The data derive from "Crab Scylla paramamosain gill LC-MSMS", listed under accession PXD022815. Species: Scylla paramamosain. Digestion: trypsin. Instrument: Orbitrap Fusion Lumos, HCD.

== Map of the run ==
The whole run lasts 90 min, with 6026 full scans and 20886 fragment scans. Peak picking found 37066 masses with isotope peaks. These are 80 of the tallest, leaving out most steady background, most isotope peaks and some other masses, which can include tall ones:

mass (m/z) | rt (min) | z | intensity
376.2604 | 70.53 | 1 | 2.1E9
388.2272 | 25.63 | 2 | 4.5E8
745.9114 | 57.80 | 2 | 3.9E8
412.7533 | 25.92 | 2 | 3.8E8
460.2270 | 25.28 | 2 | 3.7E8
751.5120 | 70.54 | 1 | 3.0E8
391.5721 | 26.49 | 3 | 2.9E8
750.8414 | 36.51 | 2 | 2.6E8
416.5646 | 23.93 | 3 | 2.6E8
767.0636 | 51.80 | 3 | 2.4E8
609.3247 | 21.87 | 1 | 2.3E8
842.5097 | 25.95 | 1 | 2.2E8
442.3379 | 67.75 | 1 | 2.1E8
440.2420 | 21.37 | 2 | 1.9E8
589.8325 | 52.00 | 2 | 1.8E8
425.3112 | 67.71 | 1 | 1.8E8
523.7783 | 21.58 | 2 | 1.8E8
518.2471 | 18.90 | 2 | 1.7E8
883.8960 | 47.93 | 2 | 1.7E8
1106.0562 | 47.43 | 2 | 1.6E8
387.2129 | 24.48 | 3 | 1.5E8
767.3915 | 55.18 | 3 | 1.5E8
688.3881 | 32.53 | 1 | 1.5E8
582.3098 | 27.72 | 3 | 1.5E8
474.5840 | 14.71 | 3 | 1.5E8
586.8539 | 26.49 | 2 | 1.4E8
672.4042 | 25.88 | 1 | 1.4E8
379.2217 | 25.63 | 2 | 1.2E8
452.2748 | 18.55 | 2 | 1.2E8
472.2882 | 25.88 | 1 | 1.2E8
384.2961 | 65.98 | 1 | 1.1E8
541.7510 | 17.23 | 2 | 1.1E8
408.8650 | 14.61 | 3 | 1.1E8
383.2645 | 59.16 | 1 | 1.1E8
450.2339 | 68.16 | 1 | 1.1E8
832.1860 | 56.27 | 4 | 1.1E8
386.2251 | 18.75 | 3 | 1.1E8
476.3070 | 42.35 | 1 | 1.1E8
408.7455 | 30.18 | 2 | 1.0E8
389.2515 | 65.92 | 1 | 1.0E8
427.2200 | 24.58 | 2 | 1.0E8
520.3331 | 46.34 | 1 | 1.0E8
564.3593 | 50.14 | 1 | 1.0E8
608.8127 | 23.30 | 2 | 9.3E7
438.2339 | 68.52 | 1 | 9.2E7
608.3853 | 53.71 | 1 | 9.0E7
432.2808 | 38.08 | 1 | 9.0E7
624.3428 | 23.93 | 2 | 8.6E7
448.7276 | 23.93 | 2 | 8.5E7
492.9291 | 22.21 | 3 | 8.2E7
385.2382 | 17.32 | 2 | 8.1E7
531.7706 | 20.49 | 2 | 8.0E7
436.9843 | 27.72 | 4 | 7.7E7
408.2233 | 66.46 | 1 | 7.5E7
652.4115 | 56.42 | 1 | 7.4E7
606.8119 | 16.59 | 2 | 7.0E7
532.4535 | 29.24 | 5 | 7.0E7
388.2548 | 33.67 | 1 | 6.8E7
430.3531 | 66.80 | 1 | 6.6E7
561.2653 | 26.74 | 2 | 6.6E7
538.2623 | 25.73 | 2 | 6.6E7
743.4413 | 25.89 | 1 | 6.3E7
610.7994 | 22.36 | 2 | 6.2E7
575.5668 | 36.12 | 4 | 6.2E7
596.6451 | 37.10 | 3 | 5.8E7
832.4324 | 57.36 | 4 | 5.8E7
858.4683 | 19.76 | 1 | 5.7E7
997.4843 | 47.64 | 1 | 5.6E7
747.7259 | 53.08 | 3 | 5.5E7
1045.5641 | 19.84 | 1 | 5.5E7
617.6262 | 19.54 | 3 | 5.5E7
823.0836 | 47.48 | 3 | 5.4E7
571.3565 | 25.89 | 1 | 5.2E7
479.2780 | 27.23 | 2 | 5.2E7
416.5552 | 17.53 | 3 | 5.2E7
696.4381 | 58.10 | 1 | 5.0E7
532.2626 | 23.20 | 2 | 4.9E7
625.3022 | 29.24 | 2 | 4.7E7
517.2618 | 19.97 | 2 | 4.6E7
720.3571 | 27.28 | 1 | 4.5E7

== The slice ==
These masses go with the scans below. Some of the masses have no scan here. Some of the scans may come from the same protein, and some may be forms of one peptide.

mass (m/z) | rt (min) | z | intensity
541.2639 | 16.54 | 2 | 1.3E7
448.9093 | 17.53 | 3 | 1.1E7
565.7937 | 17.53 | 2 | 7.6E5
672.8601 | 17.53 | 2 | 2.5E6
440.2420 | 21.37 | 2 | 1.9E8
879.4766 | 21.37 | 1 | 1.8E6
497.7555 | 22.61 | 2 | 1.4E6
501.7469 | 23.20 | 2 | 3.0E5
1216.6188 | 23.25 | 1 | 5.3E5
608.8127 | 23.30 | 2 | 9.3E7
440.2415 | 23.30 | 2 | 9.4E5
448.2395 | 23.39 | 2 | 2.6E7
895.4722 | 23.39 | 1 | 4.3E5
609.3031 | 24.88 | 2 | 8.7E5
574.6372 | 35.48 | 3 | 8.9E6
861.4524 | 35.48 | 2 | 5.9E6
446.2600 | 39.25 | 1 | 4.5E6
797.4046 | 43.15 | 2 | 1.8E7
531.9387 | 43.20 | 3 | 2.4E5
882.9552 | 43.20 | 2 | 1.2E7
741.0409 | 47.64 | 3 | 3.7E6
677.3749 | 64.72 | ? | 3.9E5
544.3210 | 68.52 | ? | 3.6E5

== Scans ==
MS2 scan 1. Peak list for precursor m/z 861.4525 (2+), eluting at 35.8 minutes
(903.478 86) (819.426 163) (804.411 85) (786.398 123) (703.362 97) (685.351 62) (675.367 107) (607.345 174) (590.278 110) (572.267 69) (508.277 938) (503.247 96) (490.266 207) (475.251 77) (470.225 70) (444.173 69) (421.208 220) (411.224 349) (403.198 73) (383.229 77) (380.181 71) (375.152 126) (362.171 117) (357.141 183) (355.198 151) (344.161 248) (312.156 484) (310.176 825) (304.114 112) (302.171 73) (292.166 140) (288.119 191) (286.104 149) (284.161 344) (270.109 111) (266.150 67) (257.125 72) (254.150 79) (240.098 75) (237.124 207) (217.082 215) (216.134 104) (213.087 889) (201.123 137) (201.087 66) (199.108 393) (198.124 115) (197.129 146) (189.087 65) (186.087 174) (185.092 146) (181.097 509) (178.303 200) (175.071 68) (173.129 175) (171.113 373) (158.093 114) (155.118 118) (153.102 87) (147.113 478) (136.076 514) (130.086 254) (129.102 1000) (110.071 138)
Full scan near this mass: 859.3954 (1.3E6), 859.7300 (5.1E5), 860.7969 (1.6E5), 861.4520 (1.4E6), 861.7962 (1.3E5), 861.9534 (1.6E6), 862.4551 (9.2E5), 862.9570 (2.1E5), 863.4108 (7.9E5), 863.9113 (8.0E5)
Likeliest peptide: KSSEASITVPDVPTYK [0.99]
Matched peaks: y1-H2O (129.102); y1-NH3 (130.086); imm Y (136.076); y1 (147.113); b2-H2O (198.124); b2-NH3 (199.108); b2 (216.134); internal-SEA-H2O (270.109); internal-SIT-H2O (284.161); internal-SSE-H2O (286.104); internal-SEA (288.119); y2-H2O (292.166); internal-SIT (302.171); internal-SSE (304.114); y2 (310.176); internal-VPD (312.156); internal-PTY-H2O (344.161); internal-PTY (362.171); internal-SSEA (375.152); y3 (411.224); a5 (475.251); y4-H2O (490.266); b5 (503.247); y4 (508.277); b6-H2O (572.267); b6 (590.278); y5 (607.345); a7 (675.367); b7-H2O (685.351); b7 (703.362); b8-H2O (786.398); b8 (804.411); y7 (819.426); b9 (903.478)

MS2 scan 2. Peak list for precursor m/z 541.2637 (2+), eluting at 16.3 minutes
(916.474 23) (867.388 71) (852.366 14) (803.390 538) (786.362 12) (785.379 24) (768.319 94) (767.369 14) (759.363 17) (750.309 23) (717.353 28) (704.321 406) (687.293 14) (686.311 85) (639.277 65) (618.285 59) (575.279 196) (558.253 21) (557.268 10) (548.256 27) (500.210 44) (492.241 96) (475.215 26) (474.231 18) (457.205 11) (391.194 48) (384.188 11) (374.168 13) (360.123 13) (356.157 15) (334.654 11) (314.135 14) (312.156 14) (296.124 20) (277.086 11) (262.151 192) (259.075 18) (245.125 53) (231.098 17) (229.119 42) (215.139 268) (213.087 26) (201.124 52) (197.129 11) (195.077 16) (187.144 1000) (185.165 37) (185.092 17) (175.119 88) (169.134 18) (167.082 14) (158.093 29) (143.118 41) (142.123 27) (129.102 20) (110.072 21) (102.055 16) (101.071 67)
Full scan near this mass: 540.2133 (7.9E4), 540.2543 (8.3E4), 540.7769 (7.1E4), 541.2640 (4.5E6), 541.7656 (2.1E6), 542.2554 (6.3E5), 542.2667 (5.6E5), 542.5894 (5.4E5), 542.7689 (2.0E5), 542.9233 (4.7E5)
Likeliest peptide: TLVEM[Oxidation]TESR [0.99]
Matched peaks: imm E (102.055); y1-NH3 (158.093); y1 (175.119); a2 (187.144); b2-H2O (197.129); internal-VE-CO (201.124); internal-TE-H2O (213.087); b2 (215.139); internal-VE (229.119); internal-TE (231.098); y2-NH3 (245.125); internal-EM[Oxidation]-H2O (259.075); y2 (262.151); internal-EM[Oxidation] (277.086); y3-NH3 (374.168); y3 (391.194); y4-H2O (474.231); y4-NH3 (475.215); y4 (492.241); y5-CH4SO (575.279); y5 (639.277); y6-CH4SO (704.321); y6-H2O (750.309); y6 (768.319); y7-CH4SO (803.390); y7 (867.388); y8-CH4SO (916.474)

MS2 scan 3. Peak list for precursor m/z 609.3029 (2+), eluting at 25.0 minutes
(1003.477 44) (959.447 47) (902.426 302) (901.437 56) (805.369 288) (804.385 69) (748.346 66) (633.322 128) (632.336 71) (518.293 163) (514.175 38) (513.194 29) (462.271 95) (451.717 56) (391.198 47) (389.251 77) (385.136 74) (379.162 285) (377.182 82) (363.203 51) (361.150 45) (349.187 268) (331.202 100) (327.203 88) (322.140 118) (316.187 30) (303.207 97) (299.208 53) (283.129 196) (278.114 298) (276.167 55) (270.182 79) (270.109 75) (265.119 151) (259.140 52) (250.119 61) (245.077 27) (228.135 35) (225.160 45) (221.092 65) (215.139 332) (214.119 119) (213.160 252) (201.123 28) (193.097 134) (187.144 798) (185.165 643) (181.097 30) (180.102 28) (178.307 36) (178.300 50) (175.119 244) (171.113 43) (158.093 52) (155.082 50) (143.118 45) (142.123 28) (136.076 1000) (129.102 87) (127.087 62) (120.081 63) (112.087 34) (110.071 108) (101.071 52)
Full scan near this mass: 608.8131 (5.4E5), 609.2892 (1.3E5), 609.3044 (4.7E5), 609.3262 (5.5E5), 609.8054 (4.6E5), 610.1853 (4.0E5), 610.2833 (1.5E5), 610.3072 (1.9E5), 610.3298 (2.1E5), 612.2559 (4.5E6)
Likeliest peptide: TLTPGDN[Deamidated]EITR [0.98]
Matched peaks: imm R-NH3 (112.087); y1-NH3 (158.093); y1 (175.119); a2 (187.144); b2 (215.139); y2-NH3 (259.140); internal-PGD (270.109); y2 (276.167); b3 (316.187); internal-PGDN[Deamidated] (385.136); y3 (389.251); y8 2+ (451.717); internal-PGDN[Deamidated]E (514.175); y4 (518.293); y5 (633.322); y6 (748.346); y7 (805.369); y8 (902.426); y9 (1003.477)

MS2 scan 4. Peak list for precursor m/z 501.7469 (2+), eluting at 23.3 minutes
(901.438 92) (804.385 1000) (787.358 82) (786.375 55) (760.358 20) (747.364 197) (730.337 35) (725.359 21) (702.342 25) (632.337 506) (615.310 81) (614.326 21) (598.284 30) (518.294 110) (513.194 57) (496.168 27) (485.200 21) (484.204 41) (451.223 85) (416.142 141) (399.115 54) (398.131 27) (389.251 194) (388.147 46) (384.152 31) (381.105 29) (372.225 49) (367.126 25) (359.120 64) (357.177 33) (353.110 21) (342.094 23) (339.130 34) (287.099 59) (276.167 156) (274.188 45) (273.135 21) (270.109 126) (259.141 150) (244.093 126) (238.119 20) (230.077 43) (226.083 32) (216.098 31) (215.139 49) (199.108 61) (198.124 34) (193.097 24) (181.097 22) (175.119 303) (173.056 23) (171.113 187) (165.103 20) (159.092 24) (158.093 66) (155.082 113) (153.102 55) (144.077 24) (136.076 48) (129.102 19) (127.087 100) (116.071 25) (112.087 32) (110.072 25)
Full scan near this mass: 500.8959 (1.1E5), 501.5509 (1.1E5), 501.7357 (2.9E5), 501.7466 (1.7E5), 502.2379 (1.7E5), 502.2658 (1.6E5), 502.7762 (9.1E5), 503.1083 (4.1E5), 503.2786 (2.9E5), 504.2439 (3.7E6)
Relative to scan 3, the neutral mass is about 215.11 Da lighter. Recurring here: that scan's y1, y2, y3 and y4.
Likeliest peptide: TPGDNEITR [0.99]
Matched peaks: imm R-NH3 (112.087); internal-PG-CO (127.087); internal-PG (155.082); y1-NH3 (158.093); a2 (171.113); internal-GD (173.056); y1 (175.119); b2-H2O (181.097); b2 (199.108); internal-IT (215.139); internal-NE-CO (216.098); internal-NE-H2O (226.083); internal-DN (230.077); b3-H2O (238.119); internal-NE (244.093); y2-NH3 (259.141); internal-PGD (270.109); y2 (276.167); internal-GDN (287.099); internal-NEI (357.177); internal-DNE (359.120); y3-NH3 (372.225); internal-PGDN (384.152); y3 (389.251); internal-GDNE (416.142); y8 2+ (451.223); b5 (485.200); internal-PGDNE (513.194); y4 (518.294); y5-H2O (614.326); y5-NH3 (615.310); y5 (632.337); y6-NH3 (730.337); y6 (747.364); y7-H2O (786.375); y7-NH3 (787.358); y7 (804.385); y8 (901.438)

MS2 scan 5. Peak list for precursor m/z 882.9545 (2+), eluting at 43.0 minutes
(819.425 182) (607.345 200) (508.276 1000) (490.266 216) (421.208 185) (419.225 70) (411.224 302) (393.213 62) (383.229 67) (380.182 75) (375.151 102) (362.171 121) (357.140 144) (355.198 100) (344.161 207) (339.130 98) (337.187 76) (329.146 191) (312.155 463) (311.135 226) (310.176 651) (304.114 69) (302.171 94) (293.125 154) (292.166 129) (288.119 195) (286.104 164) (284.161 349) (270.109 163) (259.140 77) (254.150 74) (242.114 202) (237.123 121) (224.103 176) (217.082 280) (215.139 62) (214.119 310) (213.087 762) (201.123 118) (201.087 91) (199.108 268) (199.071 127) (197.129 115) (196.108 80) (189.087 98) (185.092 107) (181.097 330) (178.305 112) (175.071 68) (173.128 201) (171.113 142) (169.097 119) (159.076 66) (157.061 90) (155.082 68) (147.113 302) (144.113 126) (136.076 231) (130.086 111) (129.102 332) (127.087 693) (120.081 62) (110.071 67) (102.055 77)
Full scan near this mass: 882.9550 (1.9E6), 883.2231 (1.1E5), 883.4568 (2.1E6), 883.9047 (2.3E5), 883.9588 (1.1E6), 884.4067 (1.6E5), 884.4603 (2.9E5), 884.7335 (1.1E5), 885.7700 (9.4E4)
Likeliest peptide: K[Carbamyl]SSEASITVPDVPTYK [0.25]; [Carbamyl]-KSSEASITVPDVPTYK [0.10]
Matched peaks (top candidate): imm E (102.055); y1-H2O (129.102); y1-NH3 (130.086); imm Y (136.076); a1 (144.113); y1 (147.113); b2-NH3 (242.114); b2 (259.140); internal-SEA-H2O (270.109); internal-SIT-H2O (284.161); internal-SSE-H2O (286.104); internal-SEA (288.119); y2-H2O (292.166); internal-SIT (302.171); internal-SSE (304.114); y2 (310.176); internal-VPD (312.155); b3-NH3 (329.146); internal-PTY-H2O (344.161); internal-PTY (362.171); internal-SSEA (375.151); y3-H2O (393.213); y3 (411.224); y4-H2O (490.266); y4 (508.276); y5 (607.345); y7 (819.425)

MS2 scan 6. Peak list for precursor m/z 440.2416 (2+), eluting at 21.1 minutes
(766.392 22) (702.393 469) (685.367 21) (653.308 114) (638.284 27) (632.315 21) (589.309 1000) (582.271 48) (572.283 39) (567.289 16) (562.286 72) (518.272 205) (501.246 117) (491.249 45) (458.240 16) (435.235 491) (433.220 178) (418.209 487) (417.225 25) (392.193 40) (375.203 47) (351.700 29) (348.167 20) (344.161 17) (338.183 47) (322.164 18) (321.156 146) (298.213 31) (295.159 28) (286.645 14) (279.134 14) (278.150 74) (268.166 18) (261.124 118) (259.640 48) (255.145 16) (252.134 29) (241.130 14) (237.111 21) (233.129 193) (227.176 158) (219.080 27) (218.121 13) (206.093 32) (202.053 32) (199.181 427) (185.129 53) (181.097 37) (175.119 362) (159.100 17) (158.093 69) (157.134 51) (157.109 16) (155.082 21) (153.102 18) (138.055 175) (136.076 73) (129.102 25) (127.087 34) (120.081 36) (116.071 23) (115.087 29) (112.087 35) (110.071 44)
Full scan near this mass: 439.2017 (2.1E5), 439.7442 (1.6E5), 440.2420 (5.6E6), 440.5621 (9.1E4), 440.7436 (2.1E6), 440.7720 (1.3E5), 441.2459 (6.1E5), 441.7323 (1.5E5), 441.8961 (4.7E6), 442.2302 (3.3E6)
Likeliest peptide: ILAM[Oxidation]PYR [0.99]
Matched peaks: imm R-NH3 (112.087); imm Y (136.076); y1-H2O (157.109); y1-NH3 (158.093); y1 (175.119); a2 (199.181); b2 (227.176); b3 (298.213); y2-NH3 (321.156); y2 (338.183); y3-H2O (417.225); y3-NH3 (418.209); y3 (435.235); y4-CH4SO (518.272); y4 (582.271); y5-CH4SO (589.309); y5 (653.308); y6-CH4SO (702.393); y6 (766.392)

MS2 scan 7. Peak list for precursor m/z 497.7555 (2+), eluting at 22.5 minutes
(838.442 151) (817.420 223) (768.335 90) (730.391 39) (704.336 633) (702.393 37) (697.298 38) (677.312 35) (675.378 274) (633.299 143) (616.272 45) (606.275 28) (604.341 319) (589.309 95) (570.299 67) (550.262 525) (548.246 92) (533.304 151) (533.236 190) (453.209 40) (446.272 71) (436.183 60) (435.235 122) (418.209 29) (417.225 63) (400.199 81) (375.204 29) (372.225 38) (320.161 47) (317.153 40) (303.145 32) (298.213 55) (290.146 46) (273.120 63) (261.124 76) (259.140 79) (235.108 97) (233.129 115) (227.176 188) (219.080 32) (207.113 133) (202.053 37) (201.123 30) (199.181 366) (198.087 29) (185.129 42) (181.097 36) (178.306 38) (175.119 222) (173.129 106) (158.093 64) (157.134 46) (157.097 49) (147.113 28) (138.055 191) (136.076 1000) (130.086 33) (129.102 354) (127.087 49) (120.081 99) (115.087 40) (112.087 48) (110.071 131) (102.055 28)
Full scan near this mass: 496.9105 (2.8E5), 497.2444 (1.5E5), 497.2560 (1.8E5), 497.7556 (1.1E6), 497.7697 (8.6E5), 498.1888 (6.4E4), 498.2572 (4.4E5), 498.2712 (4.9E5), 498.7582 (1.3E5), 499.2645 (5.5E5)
Compared with scan 6, the neutral mass is about 115.03 Da heavier. Shared peaks include scan 6's b2 and b3. Moved by the same mass: that scan's y1 to 290.146 (y2 here), y2 to 453.209 (y3 here), y3 to 550.262 (y4 here), y4 to 697.298 (y5 here), y5 to 768.335 (y6 here).
Likeliest peptide: ILAM[Oxidation]PYRD [0.99]
Matched peaks: imm R-NH3 (112.087); imm Y (136.076); a2 (199.181); b2 (227.176); y2-NH3 (273.120); y2 (290.146); b3 (298.213); internal-PYR (417.225); y3-NH3 (436.183); y3 (453.209); y4-NH3 (533.236); y4 (550.262); y5-CH4SO (633.299); y5 (697.298); y6-CH4SO (704.336); y6 (768.335); y7-CH4SO (817.420)

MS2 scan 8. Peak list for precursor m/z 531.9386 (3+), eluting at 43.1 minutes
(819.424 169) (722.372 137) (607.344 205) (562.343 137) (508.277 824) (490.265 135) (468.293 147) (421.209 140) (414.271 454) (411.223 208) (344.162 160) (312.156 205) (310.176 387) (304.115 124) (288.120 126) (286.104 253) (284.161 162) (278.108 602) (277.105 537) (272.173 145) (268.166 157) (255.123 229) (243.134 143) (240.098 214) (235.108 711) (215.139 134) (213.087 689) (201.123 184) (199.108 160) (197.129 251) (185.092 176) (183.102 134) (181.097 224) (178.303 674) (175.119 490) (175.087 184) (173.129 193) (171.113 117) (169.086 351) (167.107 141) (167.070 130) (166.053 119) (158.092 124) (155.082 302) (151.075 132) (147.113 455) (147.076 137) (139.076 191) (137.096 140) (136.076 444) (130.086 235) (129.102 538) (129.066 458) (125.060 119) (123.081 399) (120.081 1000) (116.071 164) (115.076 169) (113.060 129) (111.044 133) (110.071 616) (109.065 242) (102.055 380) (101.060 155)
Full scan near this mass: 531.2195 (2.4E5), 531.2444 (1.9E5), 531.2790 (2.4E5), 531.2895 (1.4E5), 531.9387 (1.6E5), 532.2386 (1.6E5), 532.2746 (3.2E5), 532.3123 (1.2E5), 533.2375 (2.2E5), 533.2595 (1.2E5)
Relative to scan 1, the neutral mass is about 128.10 Da lighter. Shared peaks include that scan's y1, y2, y3, y4, y5 and y7.
Likeliest peptide: SSEASITVPDVPTYK [0.99]
Matched peaks: imm E (102.055); y1-H2O (129.102); y1-NH3 (130.086); imm Y (136.076); a2 (147.076); y1 (147.113); b3-H2O (286.104); internal-SEA (288.120); b3 (304.115); y2 (310.176); internal-VPD (312.156); y3 (411.223); y4-H2O (490.265); y4 (508.277); y5 (607.344); y6 (722.372); y7 (819.424)

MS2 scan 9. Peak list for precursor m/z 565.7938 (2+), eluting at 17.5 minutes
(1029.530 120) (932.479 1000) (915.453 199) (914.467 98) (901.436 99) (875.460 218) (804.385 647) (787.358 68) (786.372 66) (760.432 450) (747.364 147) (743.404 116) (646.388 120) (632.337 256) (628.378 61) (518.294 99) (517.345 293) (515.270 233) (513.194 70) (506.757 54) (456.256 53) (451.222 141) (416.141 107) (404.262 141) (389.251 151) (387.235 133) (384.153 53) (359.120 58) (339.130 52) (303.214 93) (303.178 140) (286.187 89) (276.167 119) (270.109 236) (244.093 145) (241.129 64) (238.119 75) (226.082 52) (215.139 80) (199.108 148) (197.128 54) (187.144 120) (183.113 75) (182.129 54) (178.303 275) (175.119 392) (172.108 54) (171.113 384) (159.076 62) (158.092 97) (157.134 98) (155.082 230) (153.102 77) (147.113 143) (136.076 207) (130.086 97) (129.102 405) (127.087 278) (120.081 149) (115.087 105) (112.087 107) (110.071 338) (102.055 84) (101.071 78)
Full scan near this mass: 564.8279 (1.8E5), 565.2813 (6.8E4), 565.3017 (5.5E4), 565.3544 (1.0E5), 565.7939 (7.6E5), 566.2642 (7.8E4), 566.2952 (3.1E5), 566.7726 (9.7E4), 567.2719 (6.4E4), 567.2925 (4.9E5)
Compared with scan 4, the neutral mass is about 128.09 Da heavier. The peaks in common include that scan's b2. Moved by the same mass: that scan's y1 to 303.214 (y2 here), y2 to 404.262 (y3 here), y3 to 517.345 (y4 here), y4 to 646.388 (y5 here), y5 to 760.432 (y6 here).
Likeliest peptide: TPGDNEITRK [0.99]
Matched peaks: imm E (102.055); imm R-NH3 (112.087); internal-PG-CO (127.087); y1-H2O (129.102); y1-NH3 (130.086); y1 (147.113); internal-PG (155.082); a2 (171.113); internal-IT-CO (187.144); internal-IT-H2O (197.128); b2 (199.108); internal-IT (215.139); internal-NE-H2O (226.082); b3-H2O (238.119); internal-NE (244.093); internal-PGD (270.109); y2-NH3 (286.187); y2 (303.214); internal-DNE (359.120); internal-PGDN (384.153); y3-NH3 (387.235); y3 (404.262); internal-GDNE (416.141); y9-NH3 2+ (506.757); internal-PGDNE (513.194); y9 2+ (515.270); y4 (517.345); y5-H2O (628.378); y5 (646.388); y6-NH3 (743.404); y6 (760.432); y7 (875.460); y8-H2O (914.467); y8-NH3 (915.453); y8 (932.479); y9 (1029.530)

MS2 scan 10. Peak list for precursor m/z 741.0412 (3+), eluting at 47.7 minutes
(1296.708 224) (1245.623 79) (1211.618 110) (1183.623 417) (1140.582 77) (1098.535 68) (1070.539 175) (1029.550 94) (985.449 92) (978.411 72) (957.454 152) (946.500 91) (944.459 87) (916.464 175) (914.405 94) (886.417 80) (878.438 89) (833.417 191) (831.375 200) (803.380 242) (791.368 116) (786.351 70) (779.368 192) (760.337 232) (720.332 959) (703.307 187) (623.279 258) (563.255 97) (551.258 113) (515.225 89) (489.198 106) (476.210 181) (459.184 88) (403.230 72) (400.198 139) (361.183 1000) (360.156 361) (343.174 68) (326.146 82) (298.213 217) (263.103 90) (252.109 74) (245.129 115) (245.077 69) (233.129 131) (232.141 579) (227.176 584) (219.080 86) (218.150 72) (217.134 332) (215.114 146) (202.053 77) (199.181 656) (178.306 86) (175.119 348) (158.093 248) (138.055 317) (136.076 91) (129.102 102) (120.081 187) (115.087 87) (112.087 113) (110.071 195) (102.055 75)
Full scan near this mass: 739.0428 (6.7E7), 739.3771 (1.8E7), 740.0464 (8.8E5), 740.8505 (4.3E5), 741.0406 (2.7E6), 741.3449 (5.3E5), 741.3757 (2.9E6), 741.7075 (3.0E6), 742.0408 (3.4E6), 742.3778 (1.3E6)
Against scan 6, this peptide measures about 1341.63 Da heavier. Recurring here: that scan's b2, b3 and y1.
Likeliest peptide: ILAM[Oxidation]PYRDGNGAIIPFDEGR [0.99]
Matched peaks: imm E (102.055); imm R-NH3 (112.087); imm F (120.081); imm Y (136.076); y1-NH3 (158.093); y1 (175.119); a2 (199.181); y2-NH3 (215.114); internal-PF-CO (217.134); internal-AM[Oxidation] (219.080); b2 (227.176); y2 (232.141); internal-DE (245.077); internal-PF (245.129); internal-FD (263.103); b3 (298.213); y3-H2O (343.174); internal-PFD (360.156); y3 (361.183); y4-NH3 (459.184); y4 (476.210); internal-PFDE (489.198); y5 (623.279); y6-NH3 (703.307); y6 (720.332); y7 (833.417); y8 (946.500); b11-CH4SO (1140.582); b12-CH4SO (1211.618); y12 (1245.623)

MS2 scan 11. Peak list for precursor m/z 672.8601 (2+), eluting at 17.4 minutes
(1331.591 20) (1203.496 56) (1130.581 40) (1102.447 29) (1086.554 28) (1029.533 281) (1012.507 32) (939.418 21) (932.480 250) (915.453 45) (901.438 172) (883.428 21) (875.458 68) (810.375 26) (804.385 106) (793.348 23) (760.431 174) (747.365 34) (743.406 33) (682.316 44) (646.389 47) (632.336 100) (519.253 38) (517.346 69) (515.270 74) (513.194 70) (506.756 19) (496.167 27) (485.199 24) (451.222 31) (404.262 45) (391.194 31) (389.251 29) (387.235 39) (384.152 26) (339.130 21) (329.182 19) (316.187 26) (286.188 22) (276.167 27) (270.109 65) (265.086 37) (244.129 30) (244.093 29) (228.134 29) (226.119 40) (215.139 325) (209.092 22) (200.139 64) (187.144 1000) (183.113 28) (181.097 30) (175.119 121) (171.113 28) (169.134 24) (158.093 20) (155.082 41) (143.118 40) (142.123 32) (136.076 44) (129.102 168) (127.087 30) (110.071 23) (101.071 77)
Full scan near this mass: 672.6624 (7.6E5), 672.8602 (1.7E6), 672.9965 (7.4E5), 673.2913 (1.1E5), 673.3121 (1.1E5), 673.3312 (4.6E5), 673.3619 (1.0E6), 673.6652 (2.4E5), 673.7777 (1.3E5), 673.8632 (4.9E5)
Against scan 9, this peptide measures about 214.13 Da heavier. The two peak together, so the shorter may have broken off the longer in the ion source. Recurring here: that scan's y3, y4, y5, y6, y7, y8, y9 and y9 2+.
Likeliest peptide: TLTPGDNEITRK [0.99]
Matched peaks: internal-PG-CO (127.087); y1-H2O (129.102); internal-PG (155.082); a2 (187.144); b2 (215.139); internal-NE (244.093); internal-PGD (270.109); y2-NH3 (286.188); b3 (316.187); internal-PGDN (384.152); y3-NH3 (387.235); y3 (404.262); y9-NH3 2+ (506.756); internal-PGDNE (513.194); y9 2+ (515.270); y4 (517.346); y5 (646.389); y6-NH3 (743.406); y6 (760.431); y7 (875.458); y8-NH3 (915.453); y8 (932.480); y9-NH3 (1012.507); y9 (1029.533); y10 (1130.581)

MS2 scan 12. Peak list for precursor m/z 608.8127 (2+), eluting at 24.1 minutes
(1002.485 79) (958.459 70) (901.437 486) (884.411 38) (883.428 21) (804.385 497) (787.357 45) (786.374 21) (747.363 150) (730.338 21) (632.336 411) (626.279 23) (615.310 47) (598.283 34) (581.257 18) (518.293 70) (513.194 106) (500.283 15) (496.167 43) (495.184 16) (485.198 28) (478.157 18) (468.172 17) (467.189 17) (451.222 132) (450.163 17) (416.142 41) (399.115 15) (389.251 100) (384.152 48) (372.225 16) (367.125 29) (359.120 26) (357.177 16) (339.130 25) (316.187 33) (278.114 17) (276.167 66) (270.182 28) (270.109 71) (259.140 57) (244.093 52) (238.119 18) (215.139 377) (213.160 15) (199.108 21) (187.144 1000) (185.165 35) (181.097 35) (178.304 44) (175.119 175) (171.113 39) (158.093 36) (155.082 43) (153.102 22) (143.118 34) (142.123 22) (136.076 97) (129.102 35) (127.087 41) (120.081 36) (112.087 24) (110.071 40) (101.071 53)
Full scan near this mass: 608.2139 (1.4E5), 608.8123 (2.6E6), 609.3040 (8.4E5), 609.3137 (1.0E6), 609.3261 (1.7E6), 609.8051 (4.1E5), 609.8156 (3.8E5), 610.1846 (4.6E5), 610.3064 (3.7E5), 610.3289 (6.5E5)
Relative to scan 3, the neutral mass is about 0.98 Da lighter. Shared peaks include scan 3's b2, b3, y1, y2, y3 and y4. Moved by the same mass, divided by the ion's charge: scan 3's y5 to 632.336, y6 to 747.363, y7 to 804.385, y8 to 901.437, y8 2+ to 451.222.
Likeliest peptide: TLTPGDNEITR [0.99]
Matched peaks: imm R-NH3 (112.087); internal-PG-CO (127.087); internal-PG (155.082); y1-NH3 (158.093); internal-TP-CO (171.113); y1 (175.119); internal-TP-H2O (181.097); a2 (187.144); internal-TP (199.108); b2 (215.139); internal-NE (244.093); y2-NH3 (259.140); internal-PGD (270.109); y2 (276.167); b3 (316.187); internal-NEI (357.177); internal-DNE (359.120); y3-NH3 (372.225); internal-PGDN (384.152); y3 (389.251); internal-GDNE (416.142); y8 2+ (451.222); y4-H2O (500.283); internal-PGDNE (513.194); y4 (518.293); y5-NH3 (615.310); internal-PGDNEI (626.279); y5 (632.336); y6-NH3 (730.338); y6 (747.363); y7-H2O (786.374); y7-NH3 (787.357); y7 (804.385); y8-H2O (883.428); y8-NH3 (884.411); y8 (901.437); y9 (1002.485)

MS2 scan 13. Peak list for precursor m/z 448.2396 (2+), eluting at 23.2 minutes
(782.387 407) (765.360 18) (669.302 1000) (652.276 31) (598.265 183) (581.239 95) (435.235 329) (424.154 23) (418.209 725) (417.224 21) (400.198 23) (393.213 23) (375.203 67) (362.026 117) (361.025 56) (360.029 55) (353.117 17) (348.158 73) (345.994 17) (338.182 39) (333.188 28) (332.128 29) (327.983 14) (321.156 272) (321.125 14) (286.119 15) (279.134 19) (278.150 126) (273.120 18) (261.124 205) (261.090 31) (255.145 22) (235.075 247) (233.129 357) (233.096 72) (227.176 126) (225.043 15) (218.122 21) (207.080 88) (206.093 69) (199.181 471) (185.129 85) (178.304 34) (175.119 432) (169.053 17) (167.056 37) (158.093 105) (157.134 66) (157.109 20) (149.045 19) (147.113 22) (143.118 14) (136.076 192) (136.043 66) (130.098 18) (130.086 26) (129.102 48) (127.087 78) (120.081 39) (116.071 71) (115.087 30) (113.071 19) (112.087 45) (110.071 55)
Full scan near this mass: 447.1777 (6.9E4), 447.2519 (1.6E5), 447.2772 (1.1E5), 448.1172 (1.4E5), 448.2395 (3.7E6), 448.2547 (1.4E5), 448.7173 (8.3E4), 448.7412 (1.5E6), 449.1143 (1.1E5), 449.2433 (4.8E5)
Relative to scan 6, this peptide measures about 16.00 Da heavier. The peaks in common include that scan's b2, y1, y2 and y3. Moved by the same mass: scan 6's y4 to 598.265, y5 to 669.302, y6 to 782.387.
Likeliest peptide: ILAM[Dioxidation]PYR [0.90]
Matched peaks: imm R-NH3 (112.087); imm Y (136.076); y1-H2O (157.109); internal-LA-CO (157.134); y1-NH3 (158.093); y1 (175.119); internal-LA (185.129); a2 (199.181); internal-AM[Dioxidation]-CO (207.080); b2 (227.176); internal-M[Dioxidation]P-CO (233.096); internal-PY-CO (233.129); internal-AM[Dioxidation] (235.075); internal-M[Dioxidation]P (261.090); internal-PY (261.124); y2-NH3 (321.156); internal-AM[Dioxidation]P (332.128); y2 (338.182); internal-LAM[Dioxidation] (348.158); y3-H2O (417.224); y3-NH3 (418.209); internal-M[Dioxidation]PY (424.154); y3 (435.235); y4-NH3 (581.239); y4 (598.265); y5-NH3 (652.276); y5 (669.302); y6-NH3 (765.360); y6 (782.387)

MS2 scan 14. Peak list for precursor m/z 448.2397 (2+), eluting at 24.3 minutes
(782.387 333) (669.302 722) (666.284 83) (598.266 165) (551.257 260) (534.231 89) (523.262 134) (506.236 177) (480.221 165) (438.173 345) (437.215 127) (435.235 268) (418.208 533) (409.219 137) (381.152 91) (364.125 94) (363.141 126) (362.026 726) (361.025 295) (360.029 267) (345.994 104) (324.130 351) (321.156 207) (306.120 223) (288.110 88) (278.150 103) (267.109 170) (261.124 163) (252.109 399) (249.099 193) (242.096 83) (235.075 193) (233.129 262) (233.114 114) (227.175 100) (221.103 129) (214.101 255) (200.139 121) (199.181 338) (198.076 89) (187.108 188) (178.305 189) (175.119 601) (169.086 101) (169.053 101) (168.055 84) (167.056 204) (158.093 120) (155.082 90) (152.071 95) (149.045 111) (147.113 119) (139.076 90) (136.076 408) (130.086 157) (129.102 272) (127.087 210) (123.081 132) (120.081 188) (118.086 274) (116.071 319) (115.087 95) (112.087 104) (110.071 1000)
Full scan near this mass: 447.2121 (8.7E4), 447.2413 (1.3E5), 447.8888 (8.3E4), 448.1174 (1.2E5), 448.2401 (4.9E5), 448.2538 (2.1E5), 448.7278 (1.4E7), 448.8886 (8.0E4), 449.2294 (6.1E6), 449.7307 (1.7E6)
The same precursor as scan 13. The peaks in common include that scan's b2, y1, y3, y4, y5 and y6.
Likeliest peptide: ILAM[Dioxidation]PYR [0.90]
Matched peaks: imm R-NH3 (112.087); imm Y (136.076); y1-NH3 (158.093); y1 (175.119); a2 (199.181); b2 (227.175); y2-NH3 (321.156); y3-NH3 (418.208); y3 (435.235); y4 (598.266); y5 (669.302); y6 (782.387)

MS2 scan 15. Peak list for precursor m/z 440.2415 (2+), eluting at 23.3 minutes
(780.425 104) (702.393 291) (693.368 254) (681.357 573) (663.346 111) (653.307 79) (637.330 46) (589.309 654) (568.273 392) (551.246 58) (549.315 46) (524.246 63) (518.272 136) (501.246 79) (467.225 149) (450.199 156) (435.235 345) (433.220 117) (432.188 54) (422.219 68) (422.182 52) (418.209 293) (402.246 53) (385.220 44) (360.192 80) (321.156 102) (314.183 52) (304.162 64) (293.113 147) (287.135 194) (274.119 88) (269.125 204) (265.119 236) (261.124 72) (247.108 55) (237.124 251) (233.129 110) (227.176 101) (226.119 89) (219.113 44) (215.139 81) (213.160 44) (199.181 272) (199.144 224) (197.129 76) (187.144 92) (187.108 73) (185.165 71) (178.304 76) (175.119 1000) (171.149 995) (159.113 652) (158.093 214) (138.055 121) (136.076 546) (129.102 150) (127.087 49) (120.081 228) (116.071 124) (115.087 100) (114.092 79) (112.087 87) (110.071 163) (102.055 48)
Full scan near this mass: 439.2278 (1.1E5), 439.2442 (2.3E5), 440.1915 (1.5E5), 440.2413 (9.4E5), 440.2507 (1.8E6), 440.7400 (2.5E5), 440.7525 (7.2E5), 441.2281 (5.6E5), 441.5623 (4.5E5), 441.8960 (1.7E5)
The same precursor as scan 6, but 2 min later. Shared peaks include that scan's b2, y1, y3 and y5.
Likeliest peptide: ILAM[Oxidation]PYR [0.90]
Matched peaks: imm R-NH3 (112.087); imm Y (136.076); y1-NH3 (158.093); y1 (175.119); a2 (199.181); b2 (227.176); y2-NH3 (321.156); y3-NH3 (418.209); y3 (435.235); y4-CH4SO (518.272); y5-CH4SO (589.309); y5 (653.307); y6-CH4SO (702.393)
Likely co-fragmented peptide: VVLTYER [z=2] - b2 (199.144); y2 (304.162); y3 (467.225); y4 (568.273); y5 (681.357); y6 (780.425)

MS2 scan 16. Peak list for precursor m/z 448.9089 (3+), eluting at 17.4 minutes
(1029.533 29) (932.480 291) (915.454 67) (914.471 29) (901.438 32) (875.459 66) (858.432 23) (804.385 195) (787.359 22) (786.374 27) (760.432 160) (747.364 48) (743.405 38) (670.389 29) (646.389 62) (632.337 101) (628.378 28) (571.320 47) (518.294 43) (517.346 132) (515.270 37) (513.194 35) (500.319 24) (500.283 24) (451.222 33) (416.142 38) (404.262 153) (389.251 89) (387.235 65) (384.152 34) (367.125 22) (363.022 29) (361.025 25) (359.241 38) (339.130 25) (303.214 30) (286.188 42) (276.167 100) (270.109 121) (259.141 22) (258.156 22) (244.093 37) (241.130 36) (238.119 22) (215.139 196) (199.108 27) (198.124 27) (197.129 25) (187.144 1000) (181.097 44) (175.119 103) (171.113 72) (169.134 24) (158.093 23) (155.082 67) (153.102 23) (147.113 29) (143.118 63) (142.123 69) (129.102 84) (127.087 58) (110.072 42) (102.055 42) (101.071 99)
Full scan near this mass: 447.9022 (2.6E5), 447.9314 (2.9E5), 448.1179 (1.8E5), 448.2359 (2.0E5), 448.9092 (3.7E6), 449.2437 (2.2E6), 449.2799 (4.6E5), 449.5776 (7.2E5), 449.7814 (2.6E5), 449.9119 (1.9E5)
Same neutral mass as scan 11, at another charge and at about the same time. Recurring here: that scan's y3, y4, y5, y6, y7, y8, y9 and y9 2+.
Likeliest peptide: TLTPGDNEITRK [0.99]
Matched peaks: imm E (102.055); internal-PG-CO (127.087); y1-H2O (129.102); y1 (147.113); internal-PG (155.082); internal-TP-CO (171.113); internal-TP-H2O (181.097); a2 (187.144); b2-H2O (197.129); internal-TP (199.108); b2 (215.139); internal-NE (244.093); internal-TR (258.156); internal-PGD (270.109); y2-NH3 (286.188); y2 (303.214); internal-PGDN (384.152); y3-NH3 (387.235); y3 (404.262); internal-GDNE (416.142); internal-EITR (500.283); y4-NH3 (500.319); internal-PGDNE (513.194); y9 2+ (515.270); y4 (517.346); y5-H2O (628.378); y5 (646.389); y6-NH3 (743.405); y6 (760.432); y7-NH3 (858.432); y7 (875.459); y8-H2O (914.471); y8-NH3 (915.454); y8 (932.480); y9 (1029.533)

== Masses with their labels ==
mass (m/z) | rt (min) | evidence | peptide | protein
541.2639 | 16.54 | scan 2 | TLVEM[Oxidation]TESR | Cryptocyanin (A0AAW0UDB6)
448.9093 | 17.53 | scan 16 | TLTPGDNEITRK | Cryptocyanin (A0AAW0UDB6)
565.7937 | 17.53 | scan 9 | TPGDNEITRK | Cryptocyanin (A0AAW0UDB6)
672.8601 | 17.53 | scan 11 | TLTPGDNEITRK | Cryptocyanin (A0AAW0UDB6)
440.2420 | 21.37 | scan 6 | ILAM[Oxidation]PYR | Cryptocyanin (A0AAW0UDB6)
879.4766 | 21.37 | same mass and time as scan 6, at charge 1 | ILAM[Oxidation]PYR | Cryptocyanin (A0AAW0UDB6)
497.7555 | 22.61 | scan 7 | ILAM[Oxidation]PYRD | Cryptocyanin (A0AAW0UDB6)
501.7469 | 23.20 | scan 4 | TPGDNEITR | Cryptocyanin (A0AAW0UDB6)
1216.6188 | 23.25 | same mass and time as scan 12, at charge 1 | TLTPGDNEITR | Cryptocyanin (A0AAW0UDB6)
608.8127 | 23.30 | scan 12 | TLTPGDNEITR | Cryptocyanin (A0AAW0UDB6)
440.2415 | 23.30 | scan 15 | ILAM[Oxidation]PYR | Cryptocyanin (A0AAW0UDB6)
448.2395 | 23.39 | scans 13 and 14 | ILAM[Dioxidation]PYR | Cryptocyanin (A0AAW0UDB6)
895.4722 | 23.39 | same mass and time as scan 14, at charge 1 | ILAM[Dioxidation]PYR | Cryptocyanin (A0AAW0UDB6)
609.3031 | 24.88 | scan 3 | TLTPGDN[Deamidated]EITR | Cryptocyanin (A0AAW0UDB6)
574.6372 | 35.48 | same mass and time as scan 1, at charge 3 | KSSEASITVPDVPTYK | Cryptocyanin (A0AAW0UDB6)
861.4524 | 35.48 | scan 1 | KSSEASITVPDVPTYK | Cryptocyanin (A0AAW0UDB6)
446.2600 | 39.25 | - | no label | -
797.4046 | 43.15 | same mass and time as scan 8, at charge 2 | SSEASITVPDVPTYK | Cryptocyanin (A0AAW0UDB6)
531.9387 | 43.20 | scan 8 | SSEASITVPDVPTYK | Cryptocyanin (A0AAW0UDB6)
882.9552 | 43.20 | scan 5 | K[Carbamyl]SSEASITVPDVPTYK (only a guess) | Cryptocyanin (A0AAW0UDB6), if the peptide is right
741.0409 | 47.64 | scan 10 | ILAM[Oxidation]PYRDGNGAIIPFDEGR | Cryptocyanin (A0AAW0UDB6)
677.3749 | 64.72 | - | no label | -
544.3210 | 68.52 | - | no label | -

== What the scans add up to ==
- Scans 1, 2, 3, 4, 6, 7, 8, 9, 10, 11, 12, 13, 14, 15 and 16: 10 peptides of Cryptocyanin (O3P69_003805, A0AAW0UDB6). These scans cover residues 506-525 and 537-572 of its 678 residues. Scan 5 may belong here too.